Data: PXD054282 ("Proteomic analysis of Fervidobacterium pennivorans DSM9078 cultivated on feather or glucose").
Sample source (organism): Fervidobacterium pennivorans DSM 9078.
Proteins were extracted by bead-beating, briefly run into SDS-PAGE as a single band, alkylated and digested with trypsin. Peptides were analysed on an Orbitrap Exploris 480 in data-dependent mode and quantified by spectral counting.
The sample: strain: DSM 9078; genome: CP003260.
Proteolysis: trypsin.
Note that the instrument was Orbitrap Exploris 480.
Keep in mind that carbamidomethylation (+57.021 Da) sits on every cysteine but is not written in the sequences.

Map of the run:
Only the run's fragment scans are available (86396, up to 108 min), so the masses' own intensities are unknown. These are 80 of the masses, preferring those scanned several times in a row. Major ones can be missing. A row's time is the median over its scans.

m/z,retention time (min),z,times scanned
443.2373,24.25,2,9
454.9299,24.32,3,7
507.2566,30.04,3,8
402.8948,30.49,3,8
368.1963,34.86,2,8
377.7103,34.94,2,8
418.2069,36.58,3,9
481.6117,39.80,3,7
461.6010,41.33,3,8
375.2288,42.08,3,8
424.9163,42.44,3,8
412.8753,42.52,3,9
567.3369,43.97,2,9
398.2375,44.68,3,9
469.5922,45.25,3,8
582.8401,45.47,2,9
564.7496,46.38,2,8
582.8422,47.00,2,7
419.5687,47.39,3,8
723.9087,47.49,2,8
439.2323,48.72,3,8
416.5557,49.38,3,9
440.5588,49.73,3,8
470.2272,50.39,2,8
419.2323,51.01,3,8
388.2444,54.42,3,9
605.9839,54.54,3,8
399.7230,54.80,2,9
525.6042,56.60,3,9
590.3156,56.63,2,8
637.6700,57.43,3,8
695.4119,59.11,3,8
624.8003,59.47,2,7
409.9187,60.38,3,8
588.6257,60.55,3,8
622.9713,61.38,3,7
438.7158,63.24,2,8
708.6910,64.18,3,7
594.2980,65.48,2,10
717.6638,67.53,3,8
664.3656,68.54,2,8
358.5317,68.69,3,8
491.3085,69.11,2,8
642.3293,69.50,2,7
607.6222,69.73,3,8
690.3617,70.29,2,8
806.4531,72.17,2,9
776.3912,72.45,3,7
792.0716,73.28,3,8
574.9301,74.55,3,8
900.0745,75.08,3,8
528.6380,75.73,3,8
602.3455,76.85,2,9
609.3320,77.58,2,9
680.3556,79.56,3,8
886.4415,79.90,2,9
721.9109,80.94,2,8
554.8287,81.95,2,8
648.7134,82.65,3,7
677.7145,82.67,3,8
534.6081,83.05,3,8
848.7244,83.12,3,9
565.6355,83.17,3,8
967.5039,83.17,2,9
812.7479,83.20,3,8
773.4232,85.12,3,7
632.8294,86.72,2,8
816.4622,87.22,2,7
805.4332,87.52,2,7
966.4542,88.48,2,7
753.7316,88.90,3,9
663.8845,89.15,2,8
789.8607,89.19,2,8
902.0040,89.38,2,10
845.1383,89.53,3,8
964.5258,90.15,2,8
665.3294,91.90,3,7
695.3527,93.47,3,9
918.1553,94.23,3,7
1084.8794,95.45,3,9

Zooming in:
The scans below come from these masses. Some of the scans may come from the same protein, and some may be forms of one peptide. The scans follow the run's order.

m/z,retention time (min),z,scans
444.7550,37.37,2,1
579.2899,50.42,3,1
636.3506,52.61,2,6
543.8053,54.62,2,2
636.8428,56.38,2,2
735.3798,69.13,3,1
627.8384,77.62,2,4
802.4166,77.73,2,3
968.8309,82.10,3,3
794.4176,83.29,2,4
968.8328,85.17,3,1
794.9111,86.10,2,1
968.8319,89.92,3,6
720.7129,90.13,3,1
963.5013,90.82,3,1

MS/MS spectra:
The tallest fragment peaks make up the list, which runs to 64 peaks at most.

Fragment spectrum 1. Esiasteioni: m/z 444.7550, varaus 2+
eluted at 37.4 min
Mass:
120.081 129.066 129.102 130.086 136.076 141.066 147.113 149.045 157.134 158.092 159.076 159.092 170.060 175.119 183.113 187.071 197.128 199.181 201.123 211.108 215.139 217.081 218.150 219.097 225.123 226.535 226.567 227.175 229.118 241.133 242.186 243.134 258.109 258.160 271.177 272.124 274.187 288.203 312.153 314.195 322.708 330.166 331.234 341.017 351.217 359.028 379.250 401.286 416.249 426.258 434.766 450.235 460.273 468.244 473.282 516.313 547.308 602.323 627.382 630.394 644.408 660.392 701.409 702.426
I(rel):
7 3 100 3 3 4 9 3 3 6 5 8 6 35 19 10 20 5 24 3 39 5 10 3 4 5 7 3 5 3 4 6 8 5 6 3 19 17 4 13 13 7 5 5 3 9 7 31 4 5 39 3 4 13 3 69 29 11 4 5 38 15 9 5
First choice: EVISELAK (0.90)
Ions assigned:
129.102: y1-H2O
547.308: y5
201.123: a2
660.392: y6
218.150: y2
147.113: y1
229.118: b2
331.234: y3
460.273: y4
130.086: y1-NH3
211.108: b2-H2O

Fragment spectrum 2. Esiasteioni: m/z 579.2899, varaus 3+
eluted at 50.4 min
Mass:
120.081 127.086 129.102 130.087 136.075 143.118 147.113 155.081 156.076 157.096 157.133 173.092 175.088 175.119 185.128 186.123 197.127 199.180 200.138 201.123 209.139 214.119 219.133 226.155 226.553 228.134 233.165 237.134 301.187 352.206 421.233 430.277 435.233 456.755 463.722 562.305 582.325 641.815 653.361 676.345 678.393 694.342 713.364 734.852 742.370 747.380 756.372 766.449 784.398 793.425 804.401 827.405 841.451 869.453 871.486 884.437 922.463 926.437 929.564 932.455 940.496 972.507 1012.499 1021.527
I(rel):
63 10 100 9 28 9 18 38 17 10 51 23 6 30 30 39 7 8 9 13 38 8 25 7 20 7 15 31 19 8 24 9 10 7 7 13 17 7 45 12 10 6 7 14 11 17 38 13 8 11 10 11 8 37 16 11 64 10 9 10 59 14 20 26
First choice: PGIGEGNVGAHAMDAIAR (0.90)
Ions assigned:
155.081: b2
175.119: y1
1012.499: y10
747.380: y7
734.852: y15^2+
676.345: y6
884.437: y8
127.086: a2
430.277: y4
641.815: y13^2+

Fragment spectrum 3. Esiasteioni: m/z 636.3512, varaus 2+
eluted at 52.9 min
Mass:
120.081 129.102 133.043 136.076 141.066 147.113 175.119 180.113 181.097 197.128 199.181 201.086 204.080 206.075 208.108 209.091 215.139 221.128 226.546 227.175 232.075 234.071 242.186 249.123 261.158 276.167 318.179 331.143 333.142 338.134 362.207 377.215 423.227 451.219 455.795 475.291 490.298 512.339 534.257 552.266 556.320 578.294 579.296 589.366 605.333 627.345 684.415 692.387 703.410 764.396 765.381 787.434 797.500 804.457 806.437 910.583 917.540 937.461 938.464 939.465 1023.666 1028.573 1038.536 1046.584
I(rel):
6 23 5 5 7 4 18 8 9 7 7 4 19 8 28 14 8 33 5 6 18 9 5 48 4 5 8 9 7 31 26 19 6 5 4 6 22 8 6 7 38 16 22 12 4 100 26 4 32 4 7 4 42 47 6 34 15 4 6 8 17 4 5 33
First choice: QPELTNVITTR (0.99)
Ions assigned:
627.345: precursor-H2O^2+
804.457: y7
1046.584: y9
703.410: y6
338.134: b3-NH3
208.108: b2-H2O
490.298: y4
377.215: y3
175.119: y1
917.540: y8
209.091: b2-NH3
589.366: y5
215.139: int LT
552.266: b5-NH3
765.381: b7-NH3
197.128: int LT-H2O
276.167: y2
451.219: b4-NH3
1028.573: y9-H2O
787.434: y7-NH3
764.396: b7-H2O

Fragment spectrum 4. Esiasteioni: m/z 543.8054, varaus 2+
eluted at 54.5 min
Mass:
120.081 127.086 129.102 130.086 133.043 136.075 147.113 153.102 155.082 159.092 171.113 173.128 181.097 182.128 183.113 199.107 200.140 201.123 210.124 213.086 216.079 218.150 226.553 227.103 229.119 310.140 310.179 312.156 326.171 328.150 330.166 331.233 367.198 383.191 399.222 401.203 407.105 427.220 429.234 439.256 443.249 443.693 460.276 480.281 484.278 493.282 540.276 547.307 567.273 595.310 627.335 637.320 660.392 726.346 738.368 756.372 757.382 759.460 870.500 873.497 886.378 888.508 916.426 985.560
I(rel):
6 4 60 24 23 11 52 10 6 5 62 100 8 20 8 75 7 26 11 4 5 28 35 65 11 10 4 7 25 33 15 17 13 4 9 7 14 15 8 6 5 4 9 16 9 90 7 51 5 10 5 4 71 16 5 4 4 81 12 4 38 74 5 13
Relative to scan 1, the neutral mass is about 198.10 Da heavier. Recurring here: scan 1's y1, y2, y3, y4, y5 and y6. Shifted by that mass: scan 1's b2 to 427.220 (b4 here).
First choice: TPEVISELAK (0.99)
Ions assigned:
493.282: y9^2+
759.460: y7
199.107: b2
888.508: y8
660.392: y6
227.103: int PE
171.113: a2
129.102: y1-H2O
147.113: y1
547.307: y5
328.150: b3
218.150: y2
201.123: y2-NH3
326.171: int PEV
130.086: y1-NH3
331.233: y3
330.166: int ISE
427.220: b4
985.560: y9
870.500: y8-H2O
229.119: int EV
310.140: b3-H2O
484.278: y9-H2O^2+
399.222: a4
460.276: y4
181.097: b2-H2O
429.234: int EVIS
200.140: y2-H2O
312.156: int ISE-H2O
401.203: int SELA
439.256: int PEVI
738.368: b7-H2O
627.335: b6
443.249: y4-NH3
756.372: b7

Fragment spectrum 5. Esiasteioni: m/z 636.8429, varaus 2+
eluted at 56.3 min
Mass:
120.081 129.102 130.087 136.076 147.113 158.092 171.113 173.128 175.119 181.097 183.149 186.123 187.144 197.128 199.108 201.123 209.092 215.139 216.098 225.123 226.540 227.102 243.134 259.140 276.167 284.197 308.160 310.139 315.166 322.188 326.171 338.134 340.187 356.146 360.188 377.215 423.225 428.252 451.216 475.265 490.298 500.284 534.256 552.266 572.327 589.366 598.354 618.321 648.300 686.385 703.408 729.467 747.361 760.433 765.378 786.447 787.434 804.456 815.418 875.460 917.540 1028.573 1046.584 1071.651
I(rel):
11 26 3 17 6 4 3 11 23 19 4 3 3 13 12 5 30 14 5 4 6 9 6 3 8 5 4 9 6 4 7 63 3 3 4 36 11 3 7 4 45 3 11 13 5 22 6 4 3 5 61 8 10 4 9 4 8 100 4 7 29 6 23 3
Relative to scan 3, this peptide measures about 0.98 Da heavier. The peaks in common include scan 3's y2, y3, y4, y5, y6, y7, y8 and y9.
First choice: Q[Deamidated]PELTNVITTR (0.99)
Ions assigned:
804.456: y7
338.134: b3-H2O
703.408: y6
490.298: y4
377.215: y3
209.092: b2-H2O
917.540: y8
1046.584: y9
175.119: y1
589.366: y5
215.139: int LT
552.266: b5-H2O
197.128: int LT-H2O
199.108: a2
765.378: b7-H2O
227.102: b2
276.167: y2
787.434: y7-NH3
451.216: b4-H2O
315.166: int TNV
1028.573: y9-H2O
243.134: int EL
216.098: int TN
686.385: y6-NH3
572.327: y10^2+
225.123: int EL-H2O
786.447: y7-H2O
360.188: y3-NH3
158.092: y1-NH3
187.144: int LT-CO
428.252: int LTNV
340.187: int PEL
259.140: y2-NH3
356.146: b3

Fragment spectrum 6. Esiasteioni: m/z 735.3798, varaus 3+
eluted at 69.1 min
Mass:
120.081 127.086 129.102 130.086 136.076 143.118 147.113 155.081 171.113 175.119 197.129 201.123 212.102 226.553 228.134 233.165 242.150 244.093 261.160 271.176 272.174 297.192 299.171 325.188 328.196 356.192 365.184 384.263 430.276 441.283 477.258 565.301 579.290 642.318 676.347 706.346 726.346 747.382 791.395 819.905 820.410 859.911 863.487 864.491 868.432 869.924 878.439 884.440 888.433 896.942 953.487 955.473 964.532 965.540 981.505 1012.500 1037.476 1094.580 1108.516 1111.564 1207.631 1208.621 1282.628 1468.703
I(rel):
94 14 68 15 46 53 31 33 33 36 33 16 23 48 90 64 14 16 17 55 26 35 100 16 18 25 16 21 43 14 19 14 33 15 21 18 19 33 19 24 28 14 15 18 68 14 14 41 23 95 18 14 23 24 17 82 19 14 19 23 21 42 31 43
Compared with scan 2, this peptide measures about 468.27 Da heavier. The peaks in common include that scan's y1, y4, y6, y7, y8 and y10.
First choice: GIGAIGPGIGEGNVGAHAMDAIAR (0.99)
Ions assigned:
299.171: b4
896.942: y19^2+
228.134: b3
1012.500: y10
868.432: y18^2+
271.176: a4
143.118: a2
430.276: y4
1468.703: y15
884.440: y8
175.119: y1
171.113: b2
747.382: y7
155.081: int GP
1282.628: y13
820.410: y17^2+ isotope
819.905: y17^2+
1111.564: y11
212.102: int GPG
888.433: y19-NH3^2+
676.347: y6
791.395: y16^2+
726.346: y15-NH3^2+
706.346: y14^2+
953.487: y20^2+
325.188: int IGPG
244.093: int GEG
127.086: int GP-CO
242.150: int IGA
955.473: y9
859.911: y18-NH3^2+

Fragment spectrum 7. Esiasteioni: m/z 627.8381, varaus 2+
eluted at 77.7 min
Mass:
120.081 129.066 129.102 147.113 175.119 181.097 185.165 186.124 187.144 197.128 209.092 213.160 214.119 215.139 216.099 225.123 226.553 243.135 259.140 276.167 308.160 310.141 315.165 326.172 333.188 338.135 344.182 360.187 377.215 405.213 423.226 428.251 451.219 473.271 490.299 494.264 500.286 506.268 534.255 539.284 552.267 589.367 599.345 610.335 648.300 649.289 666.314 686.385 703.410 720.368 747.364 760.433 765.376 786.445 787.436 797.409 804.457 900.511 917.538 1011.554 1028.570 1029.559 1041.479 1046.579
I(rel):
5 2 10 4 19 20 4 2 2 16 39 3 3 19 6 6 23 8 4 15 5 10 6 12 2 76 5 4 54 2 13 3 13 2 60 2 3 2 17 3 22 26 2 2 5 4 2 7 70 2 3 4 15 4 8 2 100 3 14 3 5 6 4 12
Against scan 3, this peptide measures about 17.03 Da lighter. Shared peaks include scan 3's y2, y3, y4, y5, y6, y7, y8 and y9.
First choice: [Gln->pyro-Glu]-QPELTNVITTR (0.99)
Ions assigned:
804.457: y7
338.135: b3
703.410: y6
490.299: y4
377.215: y3
209.092: b2
589.367: y5
552.267: b5
181.097: a2
215.139: int LT
175.119: y1
534.255: b5-H2O
197.128: int LT-H2O
765.376: b7
276.167: y2
917.538: y8
451.219: b4
423.226: a4
1046.579: y9
326.172: int ELT-H2O
310.141: a3
243.135: int EL
787.436: y7-NH3
686.385: y6-NH3
315.165: int TNV
225.123: int EL-H2O
216.099: int TN
1029.559: y9-NH3
648.300: b6-H2O
1028.570: y9-H2O
344.182: int ELT
786.445: y7-H2O
360.187: y3-NH3
259.140: y2-NH3
185.165: int VI-CO
649.289: b6-NH3
214.119: int NV
747.364: b7-H2O
213.160: int VI
428.251: int LTNV
900.511: y8-NH3
187.144: int LT-CO
473.271: y4-NH3
666.314: b6
186.124: int NV-CO

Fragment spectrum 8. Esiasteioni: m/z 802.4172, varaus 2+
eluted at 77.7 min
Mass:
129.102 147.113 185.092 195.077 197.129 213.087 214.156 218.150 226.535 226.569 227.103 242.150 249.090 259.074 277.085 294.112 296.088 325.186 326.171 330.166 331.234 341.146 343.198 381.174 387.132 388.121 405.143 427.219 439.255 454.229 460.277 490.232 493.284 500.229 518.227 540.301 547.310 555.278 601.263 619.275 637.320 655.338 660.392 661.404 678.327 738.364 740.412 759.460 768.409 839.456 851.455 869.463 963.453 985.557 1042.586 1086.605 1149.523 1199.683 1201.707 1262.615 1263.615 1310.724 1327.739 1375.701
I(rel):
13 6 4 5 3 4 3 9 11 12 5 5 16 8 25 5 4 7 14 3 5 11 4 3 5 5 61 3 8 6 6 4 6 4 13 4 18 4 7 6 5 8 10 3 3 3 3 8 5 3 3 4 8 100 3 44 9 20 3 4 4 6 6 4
Relative to scan 4, the neutral mass is about 517.22 Da heavier. Recurring here: that scan's y2, y3, y4, y5, y6, y7, y9 and y9^2+.
First choice: M[Oxidation]EQLTPEVISELAK (0.99)
Ions assigned:
985.557: y9
405.143: b3
1086.605: y10
277.085: b2
1199.683: y11
547.310: y5
249.090: a2
326.171: int PEV
518.227: b4
129.102: y1-H2O
341.146: b3-CH4SO
660.392: y6
218.150: y2
759.460: y7
439.255: int PEVI
259.074: b2-H2O
325.186: int QLT-H2O
601.263: b5-H2O
619.275: b5
147.113: y1
454.229: b4-CH4SO
1327.739: y12
493.284: y9^2+
460.277: y4
1310.724: y12-NH3
388.121: b3-NH3
387.132: b3-H2O
242.150: int QL
227.103: int PE
331.234: y3
343.198: int QLT
490.232: a4
555.278: b5-CH4SO
213.087: b2-CH4SO
427.219: int TPEV
330.166: int ISE
214.156: int QL-CO

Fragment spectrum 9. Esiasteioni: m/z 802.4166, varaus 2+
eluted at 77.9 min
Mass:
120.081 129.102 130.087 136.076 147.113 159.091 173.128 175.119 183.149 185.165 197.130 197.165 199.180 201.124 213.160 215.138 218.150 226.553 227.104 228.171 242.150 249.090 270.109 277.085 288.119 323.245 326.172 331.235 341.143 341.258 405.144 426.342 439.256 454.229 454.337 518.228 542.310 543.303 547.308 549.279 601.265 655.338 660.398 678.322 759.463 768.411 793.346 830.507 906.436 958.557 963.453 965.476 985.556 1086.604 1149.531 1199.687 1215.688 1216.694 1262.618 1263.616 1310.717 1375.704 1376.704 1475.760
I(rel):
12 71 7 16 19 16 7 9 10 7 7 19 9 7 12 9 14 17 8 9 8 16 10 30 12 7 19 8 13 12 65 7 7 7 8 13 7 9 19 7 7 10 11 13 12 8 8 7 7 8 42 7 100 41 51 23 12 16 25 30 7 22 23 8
Same precursor as scan 8 and at about the same time. Recurring here: that scan's y2, y3, y5, y6, y7, y9, y10 and y11.
First choice: M[Oxidation]EQLTPEVISELAK (0.99)
Ions assigned:
985.556: y9
129.102: y1-H2O
405.144: b3
1086.604: y10
277.085: b2
1199.687: y11
547.308: y5
147.113: y1
326.172: int PEV
249.090: a2
218.150: y2
341.143: b3-CH4SO
518.228: b4
759.463: y7
660.398: y6
331.235: y3
439.256: int PEVI
601.265: b5-H2O
130.087: y1-NH3
1310.717: y12-NH3
201.124: y2-NH3
454.229: b4-CH4SO
Likely also present: KVIIWGIDEWSTR, 2+, precursor 801.94. Ions: y1 175.119, b2 228.171, b4 454.337, y4 549.279, y5 678.322, y6 793.346, y7 906.436, y8 963.453, y9 1149.531, y10 1262.618, y11 1375.704

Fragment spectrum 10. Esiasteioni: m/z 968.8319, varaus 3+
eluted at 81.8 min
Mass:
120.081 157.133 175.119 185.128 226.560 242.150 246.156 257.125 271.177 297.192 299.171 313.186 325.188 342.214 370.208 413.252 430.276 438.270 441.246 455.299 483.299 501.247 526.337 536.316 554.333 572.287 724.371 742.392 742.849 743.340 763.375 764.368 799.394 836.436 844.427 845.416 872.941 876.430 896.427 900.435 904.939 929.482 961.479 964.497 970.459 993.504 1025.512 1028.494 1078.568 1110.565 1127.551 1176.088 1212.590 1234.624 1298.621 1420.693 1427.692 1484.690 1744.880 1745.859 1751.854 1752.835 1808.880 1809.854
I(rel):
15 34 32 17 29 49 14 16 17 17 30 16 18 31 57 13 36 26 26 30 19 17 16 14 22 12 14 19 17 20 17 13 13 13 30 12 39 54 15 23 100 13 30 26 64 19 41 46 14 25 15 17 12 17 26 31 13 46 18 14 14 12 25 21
First choice: AIGAGLAMGIGAIGPGIGEGNVGAHAM[Oxidation]DAIAR (0.99)
Ions assigned:
904.939: y19^2+
370.208: b5
876.430: y18^2+
242.150: b3
1028.494: y10
1484.690: y15
1025.512: y22^2+
872.941: y19-CH4SO^2+
430.276: y4
157.133: a2
175.119: y1
1420.693: y15-CH4SO
342.214: y3-NH3
299.171: int IGAG
455.299: a6
844.427: y18-CH4SO^2+
961.479: y20^2+
1298.621: y13
964.497: y10-CH4SO
1808.880: y19
1110.565: y24^2+
900.435: y8
554.333: b7
483.299: b6
742.392: b9
1744.880: y19-CH4SO
325.188: int IGPG
763.375: y7
185.128: b2
1176.088: y25^2+
742.849: y15^2+
1234.624: y13-CH4SO
313.186: b4
526.337: a7
896.427: y19-NH3^2+
1127.551: y11
246.156: y2
1751.854: y18
724.371: b9-H2O
1078.568: y24-CH4SO^2+
536.316: b7-H2O
413.252: y4-NH3
836.436: y8-CH4SO
799.394: y16^2+
929.482: y20-CH4SO^2+

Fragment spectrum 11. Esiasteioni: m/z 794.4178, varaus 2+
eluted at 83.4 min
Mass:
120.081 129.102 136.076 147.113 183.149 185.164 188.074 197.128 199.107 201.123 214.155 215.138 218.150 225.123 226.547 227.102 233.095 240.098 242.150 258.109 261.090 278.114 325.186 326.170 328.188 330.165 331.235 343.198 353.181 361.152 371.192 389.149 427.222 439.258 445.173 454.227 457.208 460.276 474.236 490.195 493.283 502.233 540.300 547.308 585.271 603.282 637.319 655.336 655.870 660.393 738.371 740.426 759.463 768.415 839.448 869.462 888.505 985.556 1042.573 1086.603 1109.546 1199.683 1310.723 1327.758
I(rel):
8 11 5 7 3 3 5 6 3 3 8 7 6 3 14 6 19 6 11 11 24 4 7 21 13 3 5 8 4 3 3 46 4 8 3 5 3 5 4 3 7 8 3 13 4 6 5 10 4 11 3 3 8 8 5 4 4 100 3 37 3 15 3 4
Relative to scan 9, the neutral mass is about 16.00 Da lighter. Shared peaks include that scan's y2, y3, y5, y6, y7, y9, y10 and y11. Shifted by that mass: scan 9's b2 to 261.090, b3 to 389.149, b4 to 502.233.
First choice: MEQLTPEVISELAK (0.99)
Ions assigned:
985.556: y9
389.149: b3
1086.603: y10
261.090: b2
326.170: int PEV
233.095: a2
1199.683: y11
547.308: y5
129.102: y1-H2O
242.150: int QL
660.393: y6
258.109: int EQ
759.463: y7
214.155: int QL-CO
502.233: b4
343.198: int QLT
439.258: int PEVI
325.186: int QLT-H2O
493.283: y9^2+
147.113: y1
215.138: int LT
240.098: int EQ-H2O
227.102: int PE
603.282: b5
218.150: y2
197.128: int LT-H2O
331.235: y3
460.276: y4
585.271: b5-H2O
474.236: a4
888.505: y8
353.181: int EQL-H2O
655.870: y12-NH3^2+
427.222: int TPEV
1327.758: y12
201.123: y2-NH3
371.192: int EQL
361.152: a3
1310.723: y12-NH3
199.107: int TP
330.165: int ISE

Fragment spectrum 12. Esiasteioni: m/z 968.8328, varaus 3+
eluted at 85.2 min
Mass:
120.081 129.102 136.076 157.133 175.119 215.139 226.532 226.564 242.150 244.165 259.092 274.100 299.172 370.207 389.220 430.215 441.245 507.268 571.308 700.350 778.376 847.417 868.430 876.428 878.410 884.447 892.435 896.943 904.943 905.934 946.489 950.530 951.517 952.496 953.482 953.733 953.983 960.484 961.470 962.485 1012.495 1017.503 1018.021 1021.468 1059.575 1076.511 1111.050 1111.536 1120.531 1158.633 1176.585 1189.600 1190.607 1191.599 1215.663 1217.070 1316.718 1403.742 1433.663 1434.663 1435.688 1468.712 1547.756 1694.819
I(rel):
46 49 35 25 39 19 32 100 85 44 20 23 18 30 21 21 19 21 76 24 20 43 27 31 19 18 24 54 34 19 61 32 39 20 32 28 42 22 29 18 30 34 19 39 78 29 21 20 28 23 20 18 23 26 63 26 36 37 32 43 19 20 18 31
Same precursor as scan 10, but 3 min later. A modification may sit on another residue here, which would move the fragments between the two sites. Recurring here: scan 10's b3, b5 and y1.
First choice: AIGAGLAM[Oxidation]GIGAIGPGIGEGNVGAHAMDAIAR (0.90)
Ions assigned:
242.150: b3
896.943: y19^2+
953.983: y20^2+ isotope
175.119: y1
1017.503: y22^2+
953.482: y20^2+
370.207: b5
1012.495: y10
868.430: y18^2+
157.133: a2
1468.712: y15
884.447: y8

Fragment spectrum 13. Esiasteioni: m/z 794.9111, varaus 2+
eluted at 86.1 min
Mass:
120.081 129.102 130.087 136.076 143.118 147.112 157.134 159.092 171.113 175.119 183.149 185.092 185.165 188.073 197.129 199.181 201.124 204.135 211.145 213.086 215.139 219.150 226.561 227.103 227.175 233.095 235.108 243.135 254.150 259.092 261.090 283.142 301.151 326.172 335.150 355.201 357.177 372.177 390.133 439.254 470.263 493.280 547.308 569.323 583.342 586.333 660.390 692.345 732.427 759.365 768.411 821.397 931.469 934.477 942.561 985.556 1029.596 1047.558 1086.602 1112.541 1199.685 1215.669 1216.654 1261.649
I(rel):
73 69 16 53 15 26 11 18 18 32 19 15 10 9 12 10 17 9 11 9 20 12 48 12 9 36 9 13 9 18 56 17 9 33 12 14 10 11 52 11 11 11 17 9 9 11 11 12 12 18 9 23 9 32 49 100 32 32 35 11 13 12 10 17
Against scan 11, the neutral mass is about 0.99 Da heavier. The peaks in common include scan 11's b2, y1, y5, y6, y9, y9^2+, y10 and y11. Moved by the same mass: scan 11's b3 to 390.133.
First choice: MEQ[Deamidated]LTPEVISELAK (0.99)
Ions assigned:
985.556: y9
129.102: y1-H2O
261.090: b2
390.133: b3
233.095: a2
1086.602: y10
326.172: int PEV
147.112: y1
547.308: y5
201.124: y2-NH3
130.087: y1-NH3
1199.685: y11
372.177: int EQ[Deamidated]L
660.390: y6
493.280: y9^2+
439.254: int PEVI

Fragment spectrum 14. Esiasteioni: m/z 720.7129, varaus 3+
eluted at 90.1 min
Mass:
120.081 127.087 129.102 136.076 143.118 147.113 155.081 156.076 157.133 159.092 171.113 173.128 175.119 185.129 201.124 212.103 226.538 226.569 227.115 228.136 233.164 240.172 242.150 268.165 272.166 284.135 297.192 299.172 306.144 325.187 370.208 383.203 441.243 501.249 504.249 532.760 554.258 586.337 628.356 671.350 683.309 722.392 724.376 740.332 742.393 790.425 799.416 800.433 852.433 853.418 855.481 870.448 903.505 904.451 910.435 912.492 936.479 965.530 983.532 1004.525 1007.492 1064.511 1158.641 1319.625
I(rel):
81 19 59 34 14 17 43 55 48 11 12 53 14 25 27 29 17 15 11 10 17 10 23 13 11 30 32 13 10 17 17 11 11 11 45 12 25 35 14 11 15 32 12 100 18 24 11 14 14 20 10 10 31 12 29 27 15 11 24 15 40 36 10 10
Relative to scan 10, this peptide measures about 744.36 Da lighter. Recurring here: that scan's b2, b3, b5 and b9. Shifted by that mass: that scan's y8 to 156.076 (y1 here), y10 to 284.135 (y3 here), y11 to 383.203 (y4 here), y15 to 740.332 (y8 here), y18 to 1007.492 (y11 here).
First choice: AIGAGLAMGIGAIGPGIGEGNVGAH (0.99)
Ions assigned:
740.332: y8
156.076: y1
157.133: a2
504.249: y11^2+
155.081: int GP
1007.492: y11
1064.511: y12
284.135: y3
910.435: y10
212.103: int GPG
912.492: b11
185.129: b2
983.532: b12
242.150: b3
853.418: y9
127.087: int GP-CO
742.393: b9
370.208: b5
325.187: int IGPG
683.309: y7
143.118: int IG-CO
268.165: int IGP
299.172: int IGAG
724.376: b9-H2O
171.113: int IG
532.760: y12^2+
383.203: y4
965.530: b12-H2O
227.115: y2
228.136: int GIG
855.481: b10

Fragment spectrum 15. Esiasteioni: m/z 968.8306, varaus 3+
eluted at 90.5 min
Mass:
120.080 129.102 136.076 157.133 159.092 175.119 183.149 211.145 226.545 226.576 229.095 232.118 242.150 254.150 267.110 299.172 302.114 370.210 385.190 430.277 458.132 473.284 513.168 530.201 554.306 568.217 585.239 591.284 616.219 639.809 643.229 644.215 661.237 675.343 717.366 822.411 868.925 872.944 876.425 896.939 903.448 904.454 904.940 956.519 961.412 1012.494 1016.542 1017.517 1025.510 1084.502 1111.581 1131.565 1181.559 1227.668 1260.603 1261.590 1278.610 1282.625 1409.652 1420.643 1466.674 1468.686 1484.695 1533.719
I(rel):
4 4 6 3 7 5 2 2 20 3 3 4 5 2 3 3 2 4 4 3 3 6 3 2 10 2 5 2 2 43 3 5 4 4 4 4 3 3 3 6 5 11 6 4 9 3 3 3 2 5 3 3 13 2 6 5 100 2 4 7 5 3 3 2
Same precursor as scan 10, but 9 min later. A modification may sit on another residue here, which would move the fragments between the two sites. The peaks in common include that scan's b3, b5, y1 and y4.
First choice: AIGAGLAM[Oxidation]GIGAIGPGIGEGNVGAHAMDAIAR (0.75) or AIGAGLAMGIGAIGPGIGEGNVGAHAM[Oxidation]DAIAR (0.10)
Ions assigned for the leading candidate:
896.939: y19^2+
175.119: y1
242.150: b3
370.210: b5
157.133: a2
1017.517: y22^2+
1012.494: y10
1468.686: y15
1111.581: y11
430.277: y4
1282.625: y13

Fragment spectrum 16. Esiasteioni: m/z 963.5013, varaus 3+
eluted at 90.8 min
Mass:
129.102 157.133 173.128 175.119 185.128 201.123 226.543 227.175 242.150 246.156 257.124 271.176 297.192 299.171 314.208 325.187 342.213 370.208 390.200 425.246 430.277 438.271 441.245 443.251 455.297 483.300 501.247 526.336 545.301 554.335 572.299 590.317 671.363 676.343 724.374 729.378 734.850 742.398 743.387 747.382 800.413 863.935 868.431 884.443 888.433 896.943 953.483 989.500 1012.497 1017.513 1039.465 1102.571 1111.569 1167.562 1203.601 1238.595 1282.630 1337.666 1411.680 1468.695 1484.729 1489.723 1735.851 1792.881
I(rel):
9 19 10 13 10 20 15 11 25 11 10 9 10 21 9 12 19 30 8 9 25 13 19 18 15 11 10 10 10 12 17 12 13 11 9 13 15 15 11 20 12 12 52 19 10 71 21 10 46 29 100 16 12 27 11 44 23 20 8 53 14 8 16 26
Against scan 10, this peptide measures about 15.99 Da lighter. The peaks in common include that scan's b2, b3, b5, b7, b9, y1, y2 and y4. Moved by the same mass: scan 10's y7 to 747.382, y8 to 884.443, y10 to 1012.497, y11 to 1111.569, y13 to 1282.630.
First choice: AIGAGLAMGIGAIGPGIGEGNVGAHAMDAIAR (0.99)
Ions assigned:
896.943: y19^2+
1468.695: y15
868.431: y18^2+
1012.497: y10
370.208: b5
1017.513: y22^2+
1792.881: y19
430.277: y4
242.150: b3
1282.630: y13
299.171: int IGAG
953.483: y20^2+
747.382: y7
884.443: y8
157.133: a2
342.213: y3-NH3
1735.851: y18
1102.571: y24^2+
734.850: y15^2+
742.398: b9
175.119: y1
729.378: y7-H2O
1111.569: y11
554.335: b7
325.187: int IGPG
676.343: y6
1203.601: y26^2+
246.156: y2
526.336: a7
888.433: y19-NH3^2+
545.301: y5
185.128: b2
724.374: b9-H2O
1411.680: y14

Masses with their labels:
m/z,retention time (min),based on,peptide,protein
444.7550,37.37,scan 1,EVISELAK,atpE
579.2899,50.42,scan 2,PGIGEGNVGAHAMDAIAR,atpE
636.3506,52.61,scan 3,QPELTNVITTR,atpE
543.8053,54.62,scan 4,TPEVISELAK,atpE
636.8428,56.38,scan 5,Q[Deamidated]PELTNVITTR,atpE
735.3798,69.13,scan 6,GIGAIGPGIGEGNVGAHAMDAIAR,atpE
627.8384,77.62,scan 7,[Gln->pyro-Glu]-QPELTNVITTR,atpE
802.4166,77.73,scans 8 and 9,M[Oxidation]EQLTPEVISELAK,atpE
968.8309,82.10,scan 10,AIGAGLAMGIGAIGPGIGEGNVGAHAM[Oxidation]DAIAR,atpE
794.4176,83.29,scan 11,MEQLTPEVISELAK,atpE
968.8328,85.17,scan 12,AIGAGLAM[Oxidation]GIGAIGPGIGEGNVGAHAMDAIAR,atpE
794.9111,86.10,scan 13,MEQ[Deamidated]LTPEVISELAK,atpE
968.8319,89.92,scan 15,AIGAGLAM[Oxidation]GIGAIGPGIGEGNVGAHAMDAIAR (site uncertain),atpE
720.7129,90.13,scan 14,AIGAGLAMGIGAIGPGIGEGNVGAH,atpE
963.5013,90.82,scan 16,AIGAGLAMGIGAIGPGIGEGNVGAHAMDAIAR,atpE

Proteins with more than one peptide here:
- Scans 1, 2, 3, 4, 5, 6, 7, 8, 9, 10, 11, 12, 13, 14, 15 and 16: 8 peptides of ATP synthase subunit c (atpE, H9UB90). These scans cover residues 1-14 and 22-64 of its 90 residues.